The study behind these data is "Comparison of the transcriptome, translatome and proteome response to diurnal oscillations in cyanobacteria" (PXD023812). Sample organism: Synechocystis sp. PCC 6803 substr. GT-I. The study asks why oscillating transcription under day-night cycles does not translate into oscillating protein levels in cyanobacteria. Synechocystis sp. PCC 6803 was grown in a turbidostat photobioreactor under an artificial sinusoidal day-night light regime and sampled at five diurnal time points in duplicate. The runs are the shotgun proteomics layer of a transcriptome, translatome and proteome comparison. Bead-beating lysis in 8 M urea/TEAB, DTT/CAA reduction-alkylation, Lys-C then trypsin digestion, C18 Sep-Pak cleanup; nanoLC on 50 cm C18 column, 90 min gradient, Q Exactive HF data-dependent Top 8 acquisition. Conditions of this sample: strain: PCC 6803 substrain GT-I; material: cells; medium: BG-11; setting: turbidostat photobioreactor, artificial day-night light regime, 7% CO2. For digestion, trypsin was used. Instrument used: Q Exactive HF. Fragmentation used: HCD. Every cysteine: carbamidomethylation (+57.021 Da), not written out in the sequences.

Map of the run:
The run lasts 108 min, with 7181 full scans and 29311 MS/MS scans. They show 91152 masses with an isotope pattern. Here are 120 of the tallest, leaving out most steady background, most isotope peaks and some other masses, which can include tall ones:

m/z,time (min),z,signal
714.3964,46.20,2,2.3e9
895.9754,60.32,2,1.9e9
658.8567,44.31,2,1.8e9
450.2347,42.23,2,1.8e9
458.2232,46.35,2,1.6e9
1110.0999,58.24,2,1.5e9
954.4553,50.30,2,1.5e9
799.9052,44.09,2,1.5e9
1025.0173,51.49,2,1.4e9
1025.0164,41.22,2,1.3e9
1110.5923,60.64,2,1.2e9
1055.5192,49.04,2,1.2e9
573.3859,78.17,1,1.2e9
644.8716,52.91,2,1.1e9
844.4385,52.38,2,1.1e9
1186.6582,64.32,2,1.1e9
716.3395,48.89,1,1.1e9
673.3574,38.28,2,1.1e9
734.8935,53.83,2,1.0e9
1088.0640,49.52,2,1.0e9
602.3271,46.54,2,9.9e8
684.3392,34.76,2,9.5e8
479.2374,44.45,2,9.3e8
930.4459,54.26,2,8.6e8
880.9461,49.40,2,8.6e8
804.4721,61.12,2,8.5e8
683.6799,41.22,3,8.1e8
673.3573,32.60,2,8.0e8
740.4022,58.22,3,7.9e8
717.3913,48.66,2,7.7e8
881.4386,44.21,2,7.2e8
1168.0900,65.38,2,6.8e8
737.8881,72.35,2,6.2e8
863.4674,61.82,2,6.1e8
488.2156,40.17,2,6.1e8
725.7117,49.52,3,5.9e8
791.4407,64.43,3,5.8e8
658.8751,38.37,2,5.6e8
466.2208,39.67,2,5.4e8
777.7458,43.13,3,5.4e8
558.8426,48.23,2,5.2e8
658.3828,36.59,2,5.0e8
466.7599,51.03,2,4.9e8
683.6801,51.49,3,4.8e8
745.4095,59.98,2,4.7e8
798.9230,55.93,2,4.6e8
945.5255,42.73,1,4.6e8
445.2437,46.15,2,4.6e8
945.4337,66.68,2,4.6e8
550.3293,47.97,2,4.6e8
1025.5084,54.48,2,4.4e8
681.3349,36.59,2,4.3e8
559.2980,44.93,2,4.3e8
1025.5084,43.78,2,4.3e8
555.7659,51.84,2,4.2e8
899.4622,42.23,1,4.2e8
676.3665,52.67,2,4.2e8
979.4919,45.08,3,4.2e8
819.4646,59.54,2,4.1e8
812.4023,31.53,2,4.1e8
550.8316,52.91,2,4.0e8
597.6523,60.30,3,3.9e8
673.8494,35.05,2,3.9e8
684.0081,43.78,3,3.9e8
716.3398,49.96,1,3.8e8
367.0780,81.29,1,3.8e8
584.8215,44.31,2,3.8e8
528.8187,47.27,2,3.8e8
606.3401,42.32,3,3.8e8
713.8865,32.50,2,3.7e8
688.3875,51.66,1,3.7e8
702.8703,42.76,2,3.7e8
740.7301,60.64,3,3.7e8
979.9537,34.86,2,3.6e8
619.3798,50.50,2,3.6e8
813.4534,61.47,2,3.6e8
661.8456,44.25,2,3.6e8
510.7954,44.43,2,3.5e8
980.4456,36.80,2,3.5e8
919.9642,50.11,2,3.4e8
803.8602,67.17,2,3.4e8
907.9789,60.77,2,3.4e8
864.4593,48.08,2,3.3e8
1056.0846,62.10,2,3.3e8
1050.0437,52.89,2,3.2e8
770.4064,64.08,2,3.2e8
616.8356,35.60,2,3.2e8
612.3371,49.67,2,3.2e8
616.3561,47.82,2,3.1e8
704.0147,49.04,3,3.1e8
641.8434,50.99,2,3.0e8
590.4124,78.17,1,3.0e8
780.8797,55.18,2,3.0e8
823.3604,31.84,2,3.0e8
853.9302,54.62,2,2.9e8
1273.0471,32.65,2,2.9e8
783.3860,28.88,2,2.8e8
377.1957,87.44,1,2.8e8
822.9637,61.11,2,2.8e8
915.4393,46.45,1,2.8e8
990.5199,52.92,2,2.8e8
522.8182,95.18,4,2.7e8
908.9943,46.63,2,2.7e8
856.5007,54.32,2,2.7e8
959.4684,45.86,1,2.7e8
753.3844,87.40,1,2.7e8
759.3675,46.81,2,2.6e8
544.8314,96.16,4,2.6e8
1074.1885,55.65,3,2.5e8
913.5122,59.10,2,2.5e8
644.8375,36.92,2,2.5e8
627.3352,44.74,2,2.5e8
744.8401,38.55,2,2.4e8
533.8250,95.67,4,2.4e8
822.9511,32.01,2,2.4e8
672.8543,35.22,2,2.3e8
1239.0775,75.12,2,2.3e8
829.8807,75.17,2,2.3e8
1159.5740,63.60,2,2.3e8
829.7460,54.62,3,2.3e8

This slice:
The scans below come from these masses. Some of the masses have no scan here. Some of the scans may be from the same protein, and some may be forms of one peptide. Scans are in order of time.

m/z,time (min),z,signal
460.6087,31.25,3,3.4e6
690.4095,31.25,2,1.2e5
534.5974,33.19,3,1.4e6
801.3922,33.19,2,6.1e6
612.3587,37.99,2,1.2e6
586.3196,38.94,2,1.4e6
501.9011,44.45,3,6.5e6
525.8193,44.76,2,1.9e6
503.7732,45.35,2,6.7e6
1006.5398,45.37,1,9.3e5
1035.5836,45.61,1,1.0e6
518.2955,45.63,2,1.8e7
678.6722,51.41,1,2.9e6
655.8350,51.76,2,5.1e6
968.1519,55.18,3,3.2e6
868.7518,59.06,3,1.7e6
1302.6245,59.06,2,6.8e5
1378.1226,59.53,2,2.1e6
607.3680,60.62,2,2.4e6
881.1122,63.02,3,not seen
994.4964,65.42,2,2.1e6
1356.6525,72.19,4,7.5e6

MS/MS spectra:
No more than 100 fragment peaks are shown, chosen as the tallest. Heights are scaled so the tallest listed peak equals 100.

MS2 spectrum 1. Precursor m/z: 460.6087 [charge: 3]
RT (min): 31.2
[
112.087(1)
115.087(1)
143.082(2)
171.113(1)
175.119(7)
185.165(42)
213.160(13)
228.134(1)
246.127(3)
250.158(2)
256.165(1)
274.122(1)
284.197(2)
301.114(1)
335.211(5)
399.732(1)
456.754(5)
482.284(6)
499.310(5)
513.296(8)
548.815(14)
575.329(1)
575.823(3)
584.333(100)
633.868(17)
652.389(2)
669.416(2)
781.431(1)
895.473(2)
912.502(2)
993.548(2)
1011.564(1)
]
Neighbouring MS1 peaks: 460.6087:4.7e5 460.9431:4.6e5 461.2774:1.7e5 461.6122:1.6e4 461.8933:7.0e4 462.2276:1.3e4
Rank 1: LVAALNEGIPARR (confidence 0.99)
Source protein: Ribosome-binding ATPase YchF (ychF, P73886)
Peak annotations: 584.333 = y11 2+; 185.165 = a2; 633.868 = y12 2+; 548.815 = y10 2+; 213.160 = b2; 513.296 = y9 2+; 175.119 = y1; 482.284 = y4-NH3; 456.754 = y8 2+; 335.211 = y6 2+; 499.310 = y4; 575.823 = y11-NH3 2+; 652.389 = y6-NH3; 669.416 = y6; 284.197 = b3; 250.158 = y4 2+; 895.473 = y8-NH3; 143.082 = internal AA; 912.502 = y8; 256.165 = internal AAL; 575.329 = y11-H2O 2+; 171.113 = internal VA; 228.134 = internal LN; 399.732 = y7 2+; 112.087 = immonium R-NH3; 115.087 = internal AA-CO; 781.431 = y7-NH3; 301.114 = internal NEG

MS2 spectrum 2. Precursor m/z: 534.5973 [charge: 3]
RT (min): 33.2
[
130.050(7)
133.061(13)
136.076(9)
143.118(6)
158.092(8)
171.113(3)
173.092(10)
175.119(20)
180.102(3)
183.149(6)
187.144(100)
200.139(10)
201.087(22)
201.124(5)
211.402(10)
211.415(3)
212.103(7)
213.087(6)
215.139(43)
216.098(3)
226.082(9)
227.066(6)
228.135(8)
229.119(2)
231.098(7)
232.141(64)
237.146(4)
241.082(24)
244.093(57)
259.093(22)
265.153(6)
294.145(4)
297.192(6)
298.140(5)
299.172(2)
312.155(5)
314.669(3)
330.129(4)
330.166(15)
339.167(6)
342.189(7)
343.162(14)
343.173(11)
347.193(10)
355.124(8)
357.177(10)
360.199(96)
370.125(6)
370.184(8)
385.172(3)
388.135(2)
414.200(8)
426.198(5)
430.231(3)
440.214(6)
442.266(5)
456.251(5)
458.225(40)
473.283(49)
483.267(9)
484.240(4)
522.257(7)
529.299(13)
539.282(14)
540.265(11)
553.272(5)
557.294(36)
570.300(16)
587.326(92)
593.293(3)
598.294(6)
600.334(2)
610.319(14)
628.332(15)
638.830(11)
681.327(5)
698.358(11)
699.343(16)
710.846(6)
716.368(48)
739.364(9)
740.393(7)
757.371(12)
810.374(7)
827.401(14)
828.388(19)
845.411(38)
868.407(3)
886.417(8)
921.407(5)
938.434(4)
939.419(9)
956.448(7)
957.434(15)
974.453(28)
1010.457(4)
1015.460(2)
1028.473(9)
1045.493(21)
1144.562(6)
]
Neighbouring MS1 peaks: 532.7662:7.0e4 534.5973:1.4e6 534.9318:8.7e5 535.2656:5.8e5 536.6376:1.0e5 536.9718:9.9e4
Rank 1: TLDQVAEEENLQGR (confidence 0.99)
Source protein: Slr0907 protein (slr0907, Q55374)
Peak annotations: 187.144 = a2; 360.199 = y3; 587.326 = y5; 232.141 = y2; 244.093 = internal DQ; 473.283 = y4; 716.368 = y6; 215.139 = b2; 458.225 = b4; 845.411 = y7; 557.294 = b5; 974.453 = y8; 241.082 = internal EE-H2O; 201.087 = internal AE; 259.093 = internal EE; 1045.493 = y9; 175.119 = y1; 828.388 = y7-NH3; 699.343 = y6-NH3; 570.300 = y5-NH3; 330.166 = b3; 628.332 = b6; 957.434 = y8-NH3; 610.319 = b6-H2O; 343.162 = internal DQV; 827.401 = y7-H2O; 539.282 = b5-H2O; 529.299 = a5; 757.371 = b7; 343.173 = y3-NH3; 540.265 = b5-NH3; 698.358 = y6-H2O; 357.177 = internal LDQ; 173.092 = internal AE-CO; 200.139 = internal QV-CO; 739.364 = b7-H2O; 1028.473 = y9-NH3; 228.135 = internal QV; 158.092 = y1-NH3; 886.417 = b8; 414.200 = y7-H2O 2+; 956.448 = y8-H2O; 231.098 = internal EE-CO; 342.189 = y3-H2O; 440.214 = b4-H2O; 143.118 = internal VA-CO; 1144.562 = y10; 370.125 = internal EEE-H2O; 201.124 = internal LD-CO; 312.155 = b3-H2O; 237.146 = y4 2+; 330.129 = internal AEE; 216.098 = internal DQ-CO; 430.231 = a4; 171.113 = internal VA; 868.407 = b8-H2O; 1015.460 = b9; 388.135 = internal EEE; 229.119 = internal LD; 299.172 = internal QVA; 600.334 = a6

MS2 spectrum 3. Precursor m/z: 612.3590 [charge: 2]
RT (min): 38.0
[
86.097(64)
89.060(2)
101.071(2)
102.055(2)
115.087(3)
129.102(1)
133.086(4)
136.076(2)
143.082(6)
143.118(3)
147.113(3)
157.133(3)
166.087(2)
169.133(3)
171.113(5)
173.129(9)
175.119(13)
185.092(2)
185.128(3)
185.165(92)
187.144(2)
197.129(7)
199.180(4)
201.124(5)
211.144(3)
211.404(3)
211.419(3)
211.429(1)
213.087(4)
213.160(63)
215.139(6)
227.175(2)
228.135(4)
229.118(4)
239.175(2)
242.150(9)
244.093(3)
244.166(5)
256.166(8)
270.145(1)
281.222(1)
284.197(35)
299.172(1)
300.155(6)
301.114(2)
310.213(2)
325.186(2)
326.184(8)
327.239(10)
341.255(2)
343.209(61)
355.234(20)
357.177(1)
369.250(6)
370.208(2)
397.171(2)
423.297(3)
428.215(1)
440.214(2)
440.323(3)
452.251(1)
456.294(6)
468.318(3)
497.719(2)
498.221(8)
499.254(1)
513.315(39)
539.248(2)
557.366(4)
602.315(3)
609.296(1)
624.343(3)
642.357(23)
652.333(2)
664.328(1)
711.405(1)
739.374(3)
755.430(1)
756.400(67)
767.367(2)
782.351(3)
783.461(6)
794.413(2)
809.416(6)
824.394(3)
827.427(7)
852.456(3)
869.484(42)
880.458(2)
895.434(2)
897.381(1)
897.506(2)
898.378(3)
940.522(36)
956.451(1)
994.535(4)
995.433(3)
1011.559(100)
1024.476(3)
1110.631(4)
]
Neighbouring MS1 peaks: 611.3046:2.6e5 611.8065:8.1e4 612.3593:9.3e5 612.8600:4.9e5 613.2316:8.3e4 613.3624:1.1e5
Relative to scan 1, the neutral mass is about 156.10 Da lighter. The peaks in common include scan 1's b2, b3 and y1. Moved by the same mass: scan 1's y4 to 343.209 (y3 here), y6 to 513.315 (y5 here), y8 to 756.400 (y7 here).
Rank 1: LVAALNEGIPAR (confidence 0.99)
Source protein: Ribosome-binding ATPase YchF (ychF, P73886)
Peak annotations: 1011.559 = y10; 185.165 = a2; 756.400 = y7; 86.097 = immonium L/I; 213.160 = b2; 343.209 = y3; 869.484 = y8; 513.315 = y5; 940.522 = y9; 284.197 = b3; 642.357 = y6; 355.234 = b4; 175.119 = y1; 327.239 = a4; 242.150 = internal VAA; 256.166 = internal AAL; 326.184 = y3-NH3; 300.155 = internal EGI; 456.294 = y4; 143.082 = internal AA; 171.113 = internal VA; 994.535 = y10-NH3; 228.135 = internal LN; 1110.631 = y11; 143.118 = internal VA-CO; 185.128 = internal AL; 739.374 = y7-NH3; 115.087 = internal AA-CO; 624.343 = y6-H2O; 440.323 = a5; 468.318 = b5; 211.144 = internal IP; 157.133 = internal AL-CO; 852.456 = y8-NH3; 244.093 = internal NE; 102.055 = immonium E; 370.208 = internal AALN; 301.114 = internal NEG; 428.215 = internal ALNE; 299.172 = internal ALN; 357.177 = internal LNE; 711.405 = b7

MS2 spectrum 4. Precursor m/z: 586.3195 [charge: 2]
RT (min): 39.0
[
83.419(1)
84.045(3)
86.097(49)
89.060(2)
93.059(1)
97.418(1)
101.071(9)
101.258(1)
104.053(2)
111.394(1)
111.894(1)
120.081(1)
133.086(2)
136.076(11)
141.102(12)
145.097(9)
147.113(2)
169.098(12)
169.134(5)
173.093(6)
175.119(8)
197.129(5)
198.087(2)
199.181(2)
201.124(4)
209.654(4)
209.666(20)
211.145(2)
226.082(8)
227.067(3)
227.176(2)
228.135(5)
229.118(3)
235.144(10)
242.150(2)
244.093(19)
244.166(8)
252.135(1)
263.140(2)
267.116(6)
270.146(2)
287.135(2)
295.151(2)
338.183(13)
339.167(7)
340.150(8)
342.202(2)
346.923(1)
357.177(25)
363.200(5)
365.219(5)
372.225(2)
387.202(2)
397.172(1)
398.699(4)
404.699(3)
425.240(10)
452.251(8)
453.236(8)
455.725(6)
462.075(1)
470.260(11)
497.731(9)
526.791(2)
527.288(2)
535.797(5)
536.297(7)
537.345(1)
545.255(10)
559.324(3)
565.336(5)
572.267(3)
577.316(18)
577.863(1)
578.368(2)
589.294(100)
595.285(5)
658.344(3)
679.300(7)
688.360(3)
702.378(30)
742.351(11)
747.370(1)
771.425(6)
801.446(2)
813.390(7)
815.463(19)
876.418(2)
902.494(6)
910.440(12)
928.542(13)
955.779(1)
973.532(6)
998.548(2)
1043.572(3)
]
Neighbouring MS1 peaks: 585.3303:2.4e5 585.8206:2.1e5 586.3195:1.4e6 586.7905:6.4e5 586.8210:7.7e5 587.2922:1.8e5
Rank 1: QDLLIPETSR (confidence 0.99)
Source protein: Slr0907 protein (slr0907, Q55374)
Peak annotations: 589.294 = y5; 86.097 = immonium L/I; 702.378 = y6; 357.177 = b3; 244.093 = b2; 815.463 = y7; 577.316 = parent-H2O 2+; 928.542 = y8; 470.260 = b4; 101.071 = a1; 452.251 = b4-H2O; 175.119 = y1; 453.236 = b4-NH3; 226.082 = b2-H2O; 340.150 = b3-NH3; 339.167 = b3-H2O; 363.200 = y3; 565.336 = b5-H2O; 201.124 = internal DL-CO; 84.045 = immonium E-H2O; 227.067 = b2-NH3; 229.118 = internal DL; 1043.572 = y9; 572.267 = y5-NH3; 295.151 = y5 2+; 227.176 = internal LL; 342.202 = internal DLL; 211.145 = internal IP; 199.181 = internal LL-CO
Further peaks fit a co-eluting peptide: VYPAFAADYR (2+, m/z 586.79): 263.140 = b2; 338.183 = y2; 595.285 = y5; 742.351 = y6; 813.390 = y7; 910.440 = y8

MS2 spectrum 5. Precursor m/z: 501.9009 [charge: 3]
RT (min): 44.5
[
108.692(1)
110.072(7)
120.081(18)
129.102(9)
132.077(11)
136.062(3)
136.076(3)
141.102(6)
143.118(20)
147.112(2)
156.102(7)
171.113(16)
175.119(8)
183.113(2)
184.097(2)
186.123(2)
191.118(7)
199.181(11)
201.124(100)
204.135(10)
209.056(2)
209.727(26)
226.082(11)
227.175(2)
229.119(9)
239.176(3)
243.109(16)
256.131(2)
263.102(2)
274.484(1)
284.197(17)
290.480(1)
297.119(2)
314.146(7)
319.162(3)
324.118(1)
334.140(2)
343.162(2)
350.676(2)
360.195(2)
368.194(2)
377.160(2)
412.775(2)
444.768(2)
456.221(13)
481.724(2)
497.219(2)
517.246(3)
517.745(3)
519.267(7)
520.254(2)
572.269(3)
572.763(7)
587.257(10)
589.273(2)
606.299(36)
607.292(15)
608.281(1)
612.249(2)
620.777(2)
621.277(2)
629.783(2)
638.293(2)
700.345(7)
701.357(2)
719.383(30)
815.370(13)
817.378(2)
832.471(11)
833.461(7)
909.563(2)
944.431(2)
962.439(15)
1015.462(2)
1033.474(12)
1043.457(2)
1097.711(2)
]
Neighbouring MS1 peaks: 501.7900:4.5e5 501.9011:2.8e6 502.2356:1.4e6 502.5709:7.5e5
Rank 1: DINQAFDLMHDGK (confidence 0.99)
Source protein: S-(hydroxymethyl)glutathione dehydrogenase (frmA, P73138)
Peak annotations: 201.124 = a2; 120.081 = immonium F; 243.109 = internal NQ; 962.439 = y8; 815.370 = y7; 456.221 = y4; 1033.474 = y9; 587.257 = y5; 204.135 = y2; 129.102 = y1-H2O; 229.119 = b2; 572.763 = y10-NH3 2+; 700.345 = y6; 314.146 = internal NQA; 110.072 = immonium H; 319.162 = y3; 517.745 = y9 2+ isotope; 517.246 = y9 2+; 572.269 = y10-H2O 2+; 638.293 = y11 2+; 497.219 = internal DLMH; 334.140 = internal AFD; 1015.462 = y9-H2O; 263.102 = internal FD; 186.123 = y2-H2O; 350.676 = y6 2+; 343.162 = b3; 944.431 = y8-H2O; 629.783 = y11-NH3 2+; 481.724 = y8 2+; 147.112 = y1

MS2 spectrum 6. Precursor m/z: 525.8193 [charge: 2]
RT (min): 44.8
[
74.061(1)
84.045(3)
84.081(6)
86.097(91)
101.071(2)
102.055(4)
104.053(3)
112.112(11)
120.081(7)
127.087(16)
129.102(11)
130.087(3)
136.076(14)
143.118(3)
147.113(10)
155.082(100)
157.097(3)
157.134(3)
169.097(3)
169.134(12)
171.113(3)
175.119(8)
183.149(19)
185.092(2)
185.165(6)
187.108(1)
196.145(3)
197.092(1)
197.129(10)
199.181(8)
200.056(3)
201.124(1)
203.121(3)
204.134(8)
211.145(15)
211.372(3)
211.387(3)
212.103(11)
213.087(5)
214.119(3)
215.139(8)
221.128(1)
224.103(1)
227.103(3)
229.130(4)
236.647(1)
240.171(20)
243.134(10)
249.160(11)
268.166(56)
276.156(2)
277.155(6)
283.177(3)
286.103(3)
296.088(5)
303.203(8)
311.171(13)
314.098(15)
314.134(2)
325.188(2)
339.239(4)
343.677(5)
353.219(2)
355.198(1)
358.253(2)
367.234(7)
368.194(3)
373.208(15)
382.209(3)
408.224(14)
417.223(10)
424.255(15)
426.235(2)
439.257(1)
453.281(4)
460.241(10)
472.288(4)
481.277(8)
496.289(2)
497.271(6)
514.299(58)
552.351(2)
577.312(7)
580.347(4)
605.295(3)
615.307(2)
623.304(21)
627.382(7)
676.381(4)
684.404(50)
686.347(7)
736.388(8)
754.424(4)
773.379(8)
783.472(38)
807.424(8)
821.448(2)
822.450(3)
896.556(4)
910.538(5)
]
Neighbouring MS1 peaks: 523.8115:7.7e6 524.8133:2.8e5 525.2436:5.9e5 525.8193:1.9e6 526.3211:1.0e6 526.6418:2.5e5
Rank 1: [Delta:H(2)C(2)]-AGIVGLPNVGK (confidence 0.90)
Source protein: Ribosome-binding ATPase YchF (ychF, P73886)
Peak annotations: 155.082 = b2; 86.097 = immonium L/I; 514.299 = y5; 268.166 = b3; 684.404 = y7; 783.472 = y8; 240.171 = a3; 183.149 = internal LP-CO; 127.087 = a2; 424.255 = b5; 211.145 = internal LP; 311.171 = internal PNV; 212.103 = internal PN; 129.102 = y1-H2O; 147.113 = y1; 204.134 = y2; 303.203 = y3; 367.234 = b4; 627.382 = y6; 84.081 = immonium K-NH3; 497.271 = y5-NH3; 339.239 = a4; 896.556 = y9; 368.194 = internal PNVG; 157.097 = internal VG; 171.113 = internal GI; 382.209 = internal GLPN; 130.087 = y1-NH3; 214.119 = internal NV; 143.118 = internal GI-CO; 325.188 = internal LPN; 187.108 = y2-NH3

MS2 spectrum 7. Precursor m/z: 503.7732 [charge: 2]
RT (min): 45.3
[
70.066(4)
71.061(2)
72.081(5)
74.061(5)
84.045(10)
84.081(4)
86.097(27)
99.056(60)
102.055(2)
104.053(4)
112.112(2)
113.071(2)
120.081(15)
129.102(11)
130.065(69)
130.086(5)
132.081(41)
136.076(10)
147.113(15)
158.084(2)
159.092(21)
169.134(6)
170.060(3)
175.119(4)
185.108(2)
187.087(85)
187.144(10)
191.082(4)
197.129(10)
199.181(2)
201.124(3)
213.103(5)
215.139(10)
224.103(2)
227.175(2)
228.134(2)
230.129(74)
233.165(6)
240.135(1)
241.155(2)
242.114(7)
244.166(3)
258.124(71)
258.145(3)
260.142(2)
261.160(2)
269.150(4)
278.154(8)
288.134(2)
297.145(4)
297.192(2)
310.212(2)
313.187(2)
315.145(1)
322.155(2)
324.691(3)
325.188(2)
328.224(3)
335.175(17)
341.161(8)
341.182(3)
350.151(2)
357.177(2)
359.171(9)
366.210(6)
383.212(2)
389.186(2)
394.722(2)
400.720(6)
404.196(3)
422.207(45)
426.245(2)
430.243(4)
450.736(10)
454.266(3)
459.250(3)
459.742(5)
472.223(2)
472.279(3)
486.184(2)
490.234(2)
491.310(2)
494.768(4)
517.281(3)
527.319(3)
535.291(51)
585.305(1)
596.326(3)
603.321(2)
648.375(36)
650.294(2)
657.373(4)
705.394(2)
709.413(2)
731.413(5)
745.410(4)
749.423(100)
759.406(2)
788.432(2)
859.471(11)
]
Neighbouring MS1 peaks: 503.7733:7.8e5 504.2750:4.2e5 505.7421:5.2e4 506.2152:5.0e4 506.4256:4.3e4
Rank 1: AWTIISGMK (confidence 0.99)
Source protein: Ribosome-binding ATPase YchF (ychF, P73886)
Peak annotations: 749.423 = y7; 230.129 = a2; 258.124 = b2; 535.291 = y5; 422.207 = y4; 648.375 = y6; 86.097 = immonium L/I; 159.092 = immonium W; 335.175 = y3; 147.113 = y1; 129.102 = y1-H2O; 187.144 = internal TI-CO; 197.129 = internal TI-H2O; 215.139 = internal TI; 359.171 = b3; 341.161 = b3-H2O; 278.154 = y2; 366.210 = y7-H2O 2+; 74.061 = immonium T; 459.742 = y8-NH3 2+; 731.413 = y7-H2O; 130.086 = y1-NH3; 494.768 = parent-H2O 2+; 104.053 = immonium M; 84.081 = immonium K-NH3; 324.691 = y6 2+; 328.224 = internal TII; 517.281 = y5-H2O; 459.250 = y8-H2O 2+; 258.145 = internal ISG; 201.124 = internal IS; 404.196 = y4-H2O; 389.186 = internal ISGM; 288.134 = internal WT; 260.142 = y2-H2O; 199.181 = internal II-CO; 227.175 = internal II; 310.212 = internal TII-H2O; 240.135 = internal ISG-H2O

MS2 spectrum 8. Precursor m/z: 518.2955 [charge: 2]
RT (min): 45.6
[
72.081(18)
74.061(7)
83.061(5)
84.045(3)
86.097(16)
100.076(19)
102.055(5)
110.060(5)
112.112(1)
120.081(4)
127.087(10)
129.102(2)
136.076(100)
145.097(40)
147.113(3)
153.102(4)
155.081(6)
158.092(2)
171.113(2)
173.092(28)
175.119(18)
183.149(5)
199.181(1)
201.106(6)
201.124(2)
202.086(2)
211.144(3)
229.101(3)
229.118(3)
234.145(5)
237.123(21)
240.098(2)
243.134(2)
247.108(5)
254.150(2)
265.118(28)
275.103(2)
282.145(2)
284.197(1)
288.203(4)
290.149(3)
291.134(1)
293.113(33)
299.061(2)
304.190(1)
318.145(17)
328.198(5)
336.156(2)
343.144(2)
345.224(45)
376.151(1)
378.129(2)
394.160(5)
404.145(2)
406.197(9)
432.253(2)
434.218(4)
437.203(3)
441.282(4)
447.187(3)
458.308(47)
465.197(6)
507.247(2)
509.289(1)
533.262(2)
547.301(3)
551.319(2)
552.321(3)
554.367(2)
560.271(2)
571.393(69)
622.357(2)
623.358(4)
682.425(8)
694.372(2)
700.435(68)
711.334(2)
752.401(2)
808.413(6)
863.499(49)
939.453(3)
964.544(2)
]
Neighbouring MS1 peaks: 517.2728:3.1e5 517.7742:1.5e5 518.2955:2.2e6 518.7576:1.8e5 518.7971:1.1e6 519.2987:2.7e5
Rank 1: ATYELLGLR (confidence 0.99)
Source protein: Ribosome-binding ATPase YchF (ychF, P73886)
Peak annotations: 136.076 = immonium Y; 571.393 = y5; 700.435 = y6; 863.499 = y7; 458.308 = y4; 345.224 = y3; 145.097 = a2; 293.113 = internal YE; 173.092 = b2; 265.118 = internal TY; 237.123 = internal TY-CO; 175.119 = y1; 318.145 = b3-H2O; 86.097 = immonium L/I; 406.197 = internal YEL; 682.425 = y6-H2O; 74.061 = immonium T; 465.197 = b4; 155.081 = b2-H2O; 328.198 = y3-NH3; 247.108 = internal TY-H2O; 102.055 = immonium E; 394.160 = internal TYE; 288.203 = y2; 441.282 = y4-NH3; 447.187 = b4-H2O; 84.045 = immonium E-H2O; 437.203 = a4; 432.253 = y7 2+; 275.103 = internal YE-H2O; 158.092 = y1-NH3; 336.156 = b3; 560.271 = b5-H2O; 243.134 = internal EL; 964.544 = y8; 507.247 = internal TYEL; 554.367 = y5-NH3; 171.113 = internal LG; 376.151 = internal TYE-H2O; 284.197 = internal LLG; 509.289 = parent-H2O 2+

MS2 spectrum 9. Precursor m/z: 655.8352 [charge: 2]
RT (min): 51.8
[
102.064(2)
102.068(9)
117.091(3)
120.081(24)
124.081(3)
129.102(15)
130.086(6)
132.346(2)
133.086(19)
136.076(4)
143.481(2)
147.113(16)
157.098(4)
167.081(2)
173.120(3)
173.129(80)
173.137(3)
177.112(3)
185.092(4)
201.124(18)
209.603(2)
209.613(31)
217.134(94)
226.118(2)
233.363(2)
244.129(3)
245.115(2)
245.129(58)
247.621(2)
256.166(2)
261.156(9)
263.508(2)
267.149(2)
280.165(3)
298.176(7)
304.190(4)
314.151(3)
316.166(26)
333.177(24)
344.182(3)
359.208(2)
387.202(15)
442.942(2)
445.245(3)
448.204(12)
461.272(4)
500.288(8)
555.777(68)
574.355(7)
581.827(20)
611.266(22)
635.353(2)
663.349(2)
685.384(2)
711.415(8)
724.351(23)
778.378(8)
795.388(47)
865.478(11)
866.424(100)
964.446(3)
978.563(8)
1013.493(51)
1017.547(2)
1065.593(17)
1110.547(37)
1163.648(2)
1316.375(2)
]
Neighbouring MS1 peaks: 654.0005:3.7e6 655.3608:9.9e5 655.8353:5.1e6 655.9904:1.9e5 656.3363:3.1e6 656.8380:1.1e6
Rank 1: SLPFAALYDGEK (confidence 0.99)
Source protein: Slr0380 protein (slr0380, Q55594)
Peak annotations: 866.424 = y8; 173.129 = a2; 555.777 = y10 2+; 1013.493 = y9; 795.388 = y7; 1110.547 = y10; 316.166 = internal PFA; 333.177 = y3; 120.081 = immonium F; 724.351 = y6; 611.266 = y5; 201.124 = b2; 147.113 = y1; 387.202 = internal PFAA; 129.102 = y1-H2O; 448.204 = y4; 500.288 = internal PFAAL; 298.176 = b3; 130.086 = y1-NH3; 136.076 = immonium Y; 445.245 = b4; 280.165 = b3-H2O; 663.349 = internal PFAALY; 256.166 = internal AAL
Further peaks fit a co-eluting peptide: FPSLYQLSLNK (2+, m/z 655.36): 245.129 = b2; 261.156 = y2; 461.272 = y4; 574.355 = y5; 865.478 = y7; 978.563 = y8; 1065.593 = y9

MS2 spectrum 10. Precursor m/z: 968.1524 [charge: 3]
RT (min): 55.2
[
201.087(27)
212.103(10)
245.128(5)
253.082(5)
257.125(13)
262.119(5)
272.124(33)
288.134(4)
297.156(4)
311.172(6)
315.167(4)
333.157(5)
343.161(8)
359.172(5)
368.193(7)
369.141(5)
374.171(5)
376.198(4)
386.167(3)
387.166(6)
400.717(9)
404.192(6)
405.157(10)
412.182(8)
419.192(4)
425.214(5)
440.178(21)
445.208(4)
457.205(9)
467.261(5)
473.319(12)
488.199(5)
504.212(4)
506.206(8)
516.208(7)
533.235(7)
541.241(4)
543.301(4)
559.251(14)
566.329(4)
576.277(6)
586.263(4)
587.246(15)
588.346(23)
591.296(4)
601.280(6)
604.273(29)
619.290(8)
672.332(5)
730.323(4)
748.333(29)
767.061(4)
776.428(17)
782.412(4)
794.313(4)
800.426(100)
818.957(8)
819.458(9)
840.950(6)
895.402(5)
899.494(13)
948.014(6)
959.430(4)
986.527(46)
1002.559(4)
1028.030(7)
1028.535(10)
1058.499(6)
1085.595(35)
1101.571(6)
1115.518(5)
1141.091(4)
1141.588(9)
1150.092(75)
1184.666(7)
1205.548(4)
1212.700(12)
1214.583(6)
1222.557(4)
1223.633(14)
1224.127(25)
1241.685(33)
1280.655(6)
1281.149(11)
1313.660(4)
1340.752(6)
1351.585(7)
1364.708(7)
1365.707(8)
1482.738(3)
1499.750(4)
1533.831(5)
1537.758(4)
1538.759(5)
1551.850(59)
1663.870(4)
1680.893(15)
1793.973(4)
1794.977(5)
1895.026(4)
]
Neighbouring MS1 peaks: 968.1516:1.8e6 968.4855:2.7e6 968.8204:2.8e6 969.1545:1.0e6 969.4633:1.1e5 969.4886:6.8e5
Rank 1: AEAANFPFCTIEPNVGVVSVPDDRLGK (confidence 0.99)
Source protein: Ribosome-binding ATPase YchF (ychF, P73886)
Peak annotations: 800.426 = y7; 1150.092 = y21 2+; 1551.850 = y15; 986.527 = y9; 1085.595 = y10; 272.124 = b3; 1241.685 = y12; 748.333 = internal PFCTIE; 604.273 = b6; 201.087 = b2; 1224.127 = y22 2+ isotope; 588.346 = y5; 440.178 = b5-NH3; 776.428 = y15 2+; 587.246 = b6-NH3; 1680.893 = y16; 1223.633 = y22 2+; 257.125 = internal AAN; 899.494 = y8; 473.319 = y4; 1281.149 = y23 2+ isotope; 405.157 = internal PFC; 1028.535 = y19 2+ isotope; 212.103 = internal PN; 400.717 = y7 2+; 1141.588 = y21-NH3 2+; 457.205 = b5; 619.290 = internal PFCTI; 506.206 = internal PFCT; 343.161 = b4; 368.193 = internal PNVG; 1028.030 = y19 2+; 1184.666 = y11; 576.277 = a6; 948.014 = y18 2+; 404.192 = internal AANF; 1340.752 = y13; 1101.571 = y20 2+; 840.950 = y16 2+; 1280.655 = y23 2+; 311.172 = internal PNV; 359.172 = internal NFP; 333.157 = internal ANF; 1794.977 = y17 isotope; 262.119 = internal NF; 467.261 = internal PNVGV; 1533.831 = y15-H2O; 245.128 = internal FP; 566.329 = internal PNVGVV; 315.167 = a4; 1895.026 = y18; 1793.973 = y17; 1141.091 = y21-H2O 2+; 504.212 = internal CTIE; 586.263 = b6-H2O; 1663.870 = y16-NH3; 782.412 = y7-H2O; 543.301 = y10 2+; 1222.557 = b11; 386.167 = internal EAAN

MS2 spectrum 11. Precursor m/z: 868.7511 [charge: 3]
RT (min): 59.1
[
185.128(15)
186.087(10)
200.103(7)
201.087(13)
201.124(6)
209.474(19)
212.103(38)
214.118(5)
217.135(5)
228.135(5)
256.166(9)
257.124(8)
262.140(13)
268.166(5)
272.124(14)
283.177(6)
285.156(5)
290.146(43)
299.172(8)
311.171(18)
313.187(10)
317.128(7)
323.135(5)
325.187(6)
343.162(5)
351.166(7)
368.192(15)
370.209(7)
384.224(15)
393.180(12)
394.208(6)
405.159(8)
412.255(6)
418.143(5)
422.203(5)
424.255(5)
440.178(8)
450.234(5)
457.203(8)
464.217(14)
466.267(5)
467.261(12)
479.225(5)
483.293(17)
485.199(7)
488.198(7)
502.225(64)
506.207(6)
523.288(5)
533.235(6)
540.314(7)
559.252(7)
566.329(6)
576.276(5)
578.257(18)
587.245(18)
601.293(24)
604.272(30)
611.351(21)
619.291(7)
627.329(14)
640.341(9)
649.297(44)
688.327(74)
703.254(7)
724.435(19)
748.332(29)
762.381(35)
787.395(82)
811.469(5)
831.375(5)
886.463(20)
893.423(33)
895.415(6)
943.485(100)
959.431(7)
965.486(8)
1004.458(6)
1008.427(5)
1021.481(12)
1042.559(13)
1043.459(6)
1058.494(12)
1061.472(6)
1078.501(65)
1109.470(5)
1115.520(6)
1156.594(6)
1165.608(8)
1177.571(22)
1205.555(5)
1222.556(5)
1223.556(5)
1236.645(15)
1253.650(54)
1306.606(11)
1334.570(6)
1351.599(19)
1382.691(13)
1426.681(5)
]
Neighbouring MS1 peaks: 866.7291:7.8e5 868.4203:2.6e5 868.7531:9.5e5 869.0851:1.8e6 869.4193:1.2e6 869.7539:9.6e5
Compared with scan 10, this peptide measures about 298.20 Da lighter. Recurring here: that scan's b2, b3, b4, b5, b6 and b11. Moved by the same mass: scan 10's y5 to 290.146 (y2 here), y7 to 502.225 (y4 here), y8 to 601.293 (y5 here), y9 to 688.327 (y6 here), y10 to 787.395 (y7 here).
Rank 1: AEAANFPFCTIEPNVGVVSVPDDR (confidence 0.99)
Source protein: Ribosome-binding ATPase YchF (ychF, P73886)
Peak annotations: 943.485 = y9; 787.395 = y7; 688.327 = y6; 502.225 = y4; 1253.650 = y12; 290.146 = y2; 212.103 = internal PN; 604.272 = b6; 748.332 = internal PFCTIE; 601.293 = y5; 886.463 = y8; 1351.599 = b12; 587.245 = b6-NH3; 311.171 = internal PNV; 368.192 = internal PNVG; 627.329 = y12 2+; 272.124 = b3; 201.087 = b2; 1382.691 = y13; 1042.559 = y10; 467.261 = internal PNVGV; 186.087 = internal AN; 440.178 = b5-NH3; 457.203 = b5; 257.124 = internal AAN; 405.159 = internal PFC; 485.199 = y4-NH3; 370.209 = internal NVGV; 619.291 = internal PFCTI; 1156.594 = y11; 506.207 = internal PFCT; 566.329 = internal PNVGVV; 1334.570 = b12-NH3; 343.162 = b4; 1008.427 = b9; 214.118 = internal NV; 1109.470 = b10; 831.375 = b8-NH3; 1223.556 = b11 isotope; 1222.556 = b11; 576.276 = a6
Further peaks fit a co-eluting peptide: AIAQVGAISAGNDEEVGQMIANAMDK (3+, m/z 868.42): 185.128 = b2; 256.166 = b3; 262.140 = y2; 384.224 = b4; 393.180 = y3; 464.217 = y4; 483.293 = b5; 540.314 = b6; 578.257 = y5; 611.351 = b7; 649.297 = y6; 724.435 = b8; 762.381 = y7; 811.469 = b9; 893.423 = y8; 1021.481 = y9; 1078.501 = y10; 1177.571 = y11; 1306.606 = y12; 1426.681 = b15

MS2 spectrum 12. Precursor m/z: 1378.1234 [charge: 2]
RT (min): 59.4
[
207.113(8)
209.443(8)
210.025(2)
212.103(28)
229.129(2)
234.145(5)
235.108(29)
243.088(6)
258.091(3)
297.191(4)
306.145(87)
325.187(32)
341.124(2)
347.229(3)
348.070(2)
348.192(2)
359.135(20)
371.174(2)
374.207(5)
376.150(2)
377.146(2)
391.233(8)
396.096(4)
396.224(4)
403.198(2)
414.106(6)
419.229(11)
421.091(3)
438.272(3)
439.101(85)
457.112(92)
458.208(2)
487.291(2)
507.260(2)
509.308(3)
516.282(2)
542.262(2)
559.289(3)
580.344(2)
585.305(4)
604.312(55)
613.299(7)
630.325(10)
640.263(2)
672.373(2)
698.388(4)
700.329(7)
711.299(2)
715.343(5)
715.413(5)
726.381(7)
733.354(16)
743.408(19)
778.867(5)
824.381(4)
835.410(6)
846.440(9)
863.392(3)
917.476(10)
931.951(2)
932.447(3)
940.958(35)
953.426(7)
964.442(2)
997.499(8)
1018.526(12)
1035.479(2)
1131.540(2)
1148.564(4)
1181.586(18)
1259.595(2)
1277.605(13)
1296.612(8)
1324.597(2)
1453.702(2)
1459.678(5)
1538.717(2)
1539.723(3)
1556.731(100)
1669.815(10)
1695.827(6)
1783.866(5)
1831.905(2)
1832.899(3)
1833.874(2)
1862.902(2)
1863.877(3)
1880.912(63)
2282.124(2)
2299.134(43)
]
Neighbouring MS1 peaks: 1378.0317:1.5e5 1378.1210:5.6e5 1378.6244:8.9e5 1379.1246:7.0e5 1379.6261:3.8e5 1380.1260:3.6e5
Rank 1: none found

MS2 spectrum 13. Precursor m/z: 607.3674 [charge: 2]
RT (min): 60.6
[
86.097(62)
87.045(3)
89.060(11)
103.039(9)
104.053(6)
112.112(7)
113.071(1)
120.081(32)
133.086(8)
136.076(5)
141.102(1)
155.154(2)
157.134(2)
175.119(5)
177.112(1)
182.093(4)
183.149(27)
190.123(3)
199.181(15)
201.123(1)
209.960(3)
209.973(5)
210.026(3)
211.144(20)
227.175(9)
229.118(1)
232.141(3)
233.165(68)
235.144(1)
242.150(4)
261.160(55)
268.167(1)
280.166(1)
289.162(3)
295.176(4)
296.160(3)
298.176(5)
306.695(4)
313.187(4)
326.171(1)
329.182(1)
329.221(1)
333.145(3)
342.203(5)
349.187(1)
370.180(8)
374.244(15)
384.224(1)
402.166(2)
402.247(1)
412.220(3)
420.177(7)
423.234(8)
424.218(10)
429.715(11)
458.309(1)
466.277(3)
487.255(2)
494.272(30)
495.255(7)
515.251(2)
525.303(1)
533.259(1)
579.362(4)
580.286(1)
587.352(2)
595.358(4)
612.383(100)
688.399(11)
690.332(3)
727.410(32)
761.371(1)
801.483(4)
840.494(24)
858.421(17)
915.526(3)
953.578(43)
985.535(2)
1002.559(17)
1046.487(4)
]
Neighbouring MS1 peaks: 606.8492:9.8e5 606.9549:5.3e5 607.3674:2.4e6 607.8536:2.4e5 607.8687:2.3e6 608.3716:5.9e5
Rank 1: FILIDPLINR (confidence 0.99)
Source protein: Slr0907 protein (slr0907, Q55374)
Peak annotations: 612.383 = y5; 233.165 = a2; 86.097 = immonium L/I; 261.160 = b2; 953.578 = y8; 120.081 = immonium F; 727.410 = y6; 183.149 = internal PL-CO; 840.494 = y7; 211.144 = internal PL; 199.181 = internal IL-CO; 374.244 = b3; 227.175 = internal IL; 175.119 = y1; 342.203 = internal LID; 595.358 = y5-NH3; 306.695 = y5 2+; 289.162 = y2; 229.118 = internal ID; 326.171 = internal IDP; 201.123 = internal ID-CO; 402.247 = y3

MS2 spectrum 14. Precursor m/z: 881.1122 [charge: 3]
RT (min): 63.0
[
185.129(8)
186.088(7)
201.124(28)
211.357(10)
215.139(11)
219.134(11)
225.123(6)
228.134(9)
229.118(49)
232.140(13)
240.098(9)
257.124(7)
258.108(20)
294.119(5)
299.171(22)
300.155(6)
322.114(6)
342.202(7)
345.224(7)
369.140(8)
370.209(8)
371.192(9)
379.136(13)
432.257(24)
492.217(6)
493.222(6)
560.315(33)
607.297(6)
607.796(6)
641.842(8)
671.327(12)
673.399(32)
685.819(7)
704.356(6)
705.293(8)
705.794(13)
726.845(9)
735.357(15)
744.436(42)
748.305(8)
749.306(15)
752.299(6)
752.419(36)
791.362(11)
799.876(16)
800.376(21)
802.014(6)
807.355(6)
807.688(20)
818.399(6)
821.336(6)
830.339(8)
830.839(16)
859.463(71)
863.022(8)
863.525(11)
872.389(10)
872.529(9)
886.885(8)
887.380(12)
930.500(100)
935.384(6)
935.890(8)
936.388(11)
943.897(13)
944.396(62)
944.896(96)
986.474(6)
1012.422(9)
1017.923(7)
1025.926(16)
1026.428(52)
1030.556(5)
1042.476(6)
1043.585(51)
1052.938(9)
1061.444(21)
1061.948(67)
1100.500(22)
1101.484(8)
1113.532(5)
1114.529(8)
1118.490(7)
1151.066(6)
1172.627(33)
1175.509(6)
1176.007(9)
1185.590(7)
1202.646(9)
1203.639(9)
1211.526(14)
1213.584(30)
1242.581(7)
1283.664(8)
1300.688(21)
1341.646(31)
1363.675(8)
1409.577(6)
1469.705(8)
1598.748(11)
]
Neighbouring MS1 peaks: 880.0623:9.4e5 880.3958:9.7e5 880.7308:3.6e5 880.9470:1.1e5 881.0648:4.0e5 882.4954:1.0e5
Rank 1: VELTENHYNLQQELADALQSLGR (confidence 0.99)
Source protein: Slr0907 protein (slr0907, Q55374)
Peak annotations: 930.500 = y9; 859.463 = y8; 1043.585 = y10; 229.118 = b2; 744.436 = y7; 1172.627 = y11; 560.315 = y5; 673.399 = y6; 1341.646 = b11; 1213.584 = b10; 201.124 = a2; 432.257 = y4; 1100.500 = b9; 1300.688 = y12; 800.376 = b13 2+ isotope; 258.108 = internal QE; 799.876 = b13 2+; 735.357 = b12 2+; 232.140 = y2; 671.327 = b11 2+; 215.139 = internal LT; 1598.748 = b13; 791.362 = b13-NH3 2+; 726.845 = b12-NH3 2+; 228.134 = internal NL; 371.192 = internal QEL; 240.098 = internal QE-H2O; 641.842 = y12-H2O 2+; 370.209 = internal LQQ; 185.129 = internal LA; 1469.705 = b12; 1283.664 = y12-NH3; 342.202 = b3; 257.124 = internal QQ; 345.224 = y3; 1185.590 = a10; 300.155 = internal LAD; 607.796 = b10 2+ isotope; 607.297 = b10 2+

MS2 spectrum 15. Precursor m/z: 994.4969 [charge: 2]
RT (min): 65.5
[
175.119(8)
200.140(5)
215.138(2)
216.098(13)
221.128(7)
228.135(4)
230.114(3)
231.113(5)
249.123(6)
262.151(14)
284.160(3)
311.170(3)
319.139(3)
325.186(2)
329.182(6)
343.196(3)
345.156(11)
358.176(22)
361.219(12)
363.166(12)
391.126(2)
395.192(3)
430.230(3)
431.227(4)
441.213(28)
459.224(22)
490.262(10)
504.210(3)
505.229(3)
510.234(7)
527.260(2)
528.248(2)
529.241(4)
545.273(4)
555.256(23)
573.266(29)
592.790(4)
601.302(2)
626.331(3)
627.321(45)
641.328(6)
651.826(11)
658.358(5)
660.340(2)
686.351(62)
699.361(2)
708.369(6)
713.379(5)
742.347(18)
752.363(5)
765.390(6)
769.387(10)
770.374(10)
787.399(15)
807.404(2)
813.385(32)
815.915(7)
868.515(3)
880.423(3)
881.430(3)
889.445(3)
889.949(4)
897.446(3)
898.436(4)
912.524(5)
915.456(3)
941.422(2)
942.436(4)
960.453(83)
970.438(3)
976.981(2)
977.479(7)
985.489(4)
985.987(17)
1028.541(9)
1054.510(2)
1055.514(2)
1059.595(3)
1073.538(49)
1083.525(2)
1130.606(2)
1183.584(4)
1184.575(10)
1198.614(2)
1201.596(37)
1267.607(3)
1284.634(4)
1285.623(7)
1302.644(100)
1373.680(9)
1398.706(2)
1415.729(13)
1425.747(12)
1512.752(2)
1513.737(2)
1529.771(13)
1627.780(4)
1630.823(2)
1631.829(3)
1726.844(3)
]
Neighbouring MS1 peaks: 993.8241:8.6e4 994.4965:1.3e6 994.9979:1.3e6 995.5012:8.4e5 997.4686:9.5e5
Rank 1: [Gln->pyro-Glu]-QVFTNITQIFADHEVSR (confidence 0.99)
Source protein: Slr0907 protein (slr0907, Q55374)
Peak annotations: 1302.644 = y11; 960.453 = y8; 686.351 = b6; 1073.538 = y9; 627.321 = y5; 1201.596 = y10; 813.385 = y7; 573.266 = b5; 441.213 = b4-H2O; 555.256 = b5-H2O; 459.224 = b4; 358.176 = b3; 742.347 = y6; 985.987 = parent-NH3 2+; 787.399 = b7; 262.151 = y2; 1415.729 = y12; 1529.771 = y13; 216.098 = internal TN; 361.219 = y3; 363.166 = internal FTN; 651.826 = y11 2+; 345.156 = internal FTN-H2O; 769.387 = b7-H2O; 770.374 = b7-NH3; 490.262 = y4; 1184.575 = y10-NH3; 1028.541 = b9; 175.119 = y1; 815.915 = y14 2+; 1285.623 = y11-NH3; 221.128 = internal FT-CO; 765.390 = y13 2+; 708.369 = y12 2+; 329.182 = internal TNI; 249.123 = internal FT; 231.113 = internal FT-H2O; 658.358 = a6; 200.140 = internal NI-CO; 431.227 = a4; 942.436 = y8-H2O; 889.949 = y15 2+ isotope; 545.273 = a5; 1183.584 = y10-H2O; 228.135 = internal NI; 898.436 = b8-NH3; 1627.780 = b14; 1284.634 = y11-H2O; 592.790 = y10-NH3 2+; 985.489 = parent-H2O 2+; 889.445 = y15 2+; 230.114 = internal TQ; 897.446 = b8-H2O; 311.170 = internal TNI-H2O; 343.196 = internal ITQ; 430.230 = internal TNIT; 1726.844 = b15; 915.456 = b8; 1631.829 = y14 isotope; 215.138 = internal IT; 807.404 = y14-NH3 2+; 1398.706 = y12-NH3; 699.361 = y12-H2O 2+; 1630.823 = y14; 601.302 = y10 2+; 325.186 = internal ITQ-H2O; 1512.752 = y13-NH3

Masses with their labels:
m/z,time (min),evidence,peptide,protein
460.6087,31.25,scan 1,LVAALNEGIPARR,ychF
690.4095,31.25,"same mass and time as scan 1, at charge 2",LVAALNEGIPARR,ychF
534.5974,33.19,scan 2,TLDQVAEEENLQGR,Slr0907 protein (Q55374)
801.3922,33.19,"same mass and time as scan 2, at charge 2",TLDQVAEEENLQGR,Slr0907 protein (Q55374)
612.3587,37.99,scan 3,LVAALNEGIPAR,ychF
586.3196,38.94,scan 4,QDLLIPETSR,Slr0907 protein (Q55374)
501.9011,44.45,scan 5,DINQAFDLMHDGK,frmA
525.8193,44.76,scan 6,[Delta:H(2)C(2)]-AGIVGLPNVGK,ychF
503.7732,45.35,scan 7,AWTIISGMK,ychF
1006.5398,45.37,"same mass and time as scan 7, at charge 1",AWTIISGMK,ychF
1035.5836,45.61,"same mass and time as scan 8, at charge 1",ATYELLGLR,ychF
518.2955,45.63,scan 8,ATYELLGLR,ychF
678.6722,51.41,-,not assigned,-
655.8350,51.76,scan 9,SLPFAALYDGEK,Slr0380 protein (Q55594)
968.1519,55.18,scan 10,AEAANFPFCTIEPNVGVVSVPDDRLGK,ychF
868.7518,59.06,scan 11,AEAANFPFCTIEPNVGVVSVPDDR,ychF
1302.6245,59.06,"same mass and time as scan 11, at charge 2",AEAANFPFCTIEPNVGVVSVPDDR,ychF
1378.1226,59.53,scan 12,not assigned,-
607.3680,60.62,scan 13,FILIDPLINR,Slr0907 protein (Q55374)
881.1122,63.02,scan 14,VELTENHYNLQQELADALQSLGR,Slr0907 protein (Q55374)
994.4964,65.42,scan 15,[Gln->pyro-Glu]-QVFTNITQIFADHEVSR,Slr0907 protein (Q55374)
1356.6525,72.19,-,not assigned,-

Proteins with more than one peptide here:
- Scans 1, 3, 6, 7, 8, 10 and 11: 7 peptides of Ribosome-binding ATPase YchF (ychF, P73886). These scans cover residues 4-14, 27-53, 167-179, 272-280 and 292-300 of its 363 residues.
- Scans 2, 4, 13, 14 and 15: 5 peptides of Slr0907 protein (slr0907, Q55374). These scans cover residues 2-24, 462-478, 837-846, 907-920 and 1003-1012 of its 1014 residues.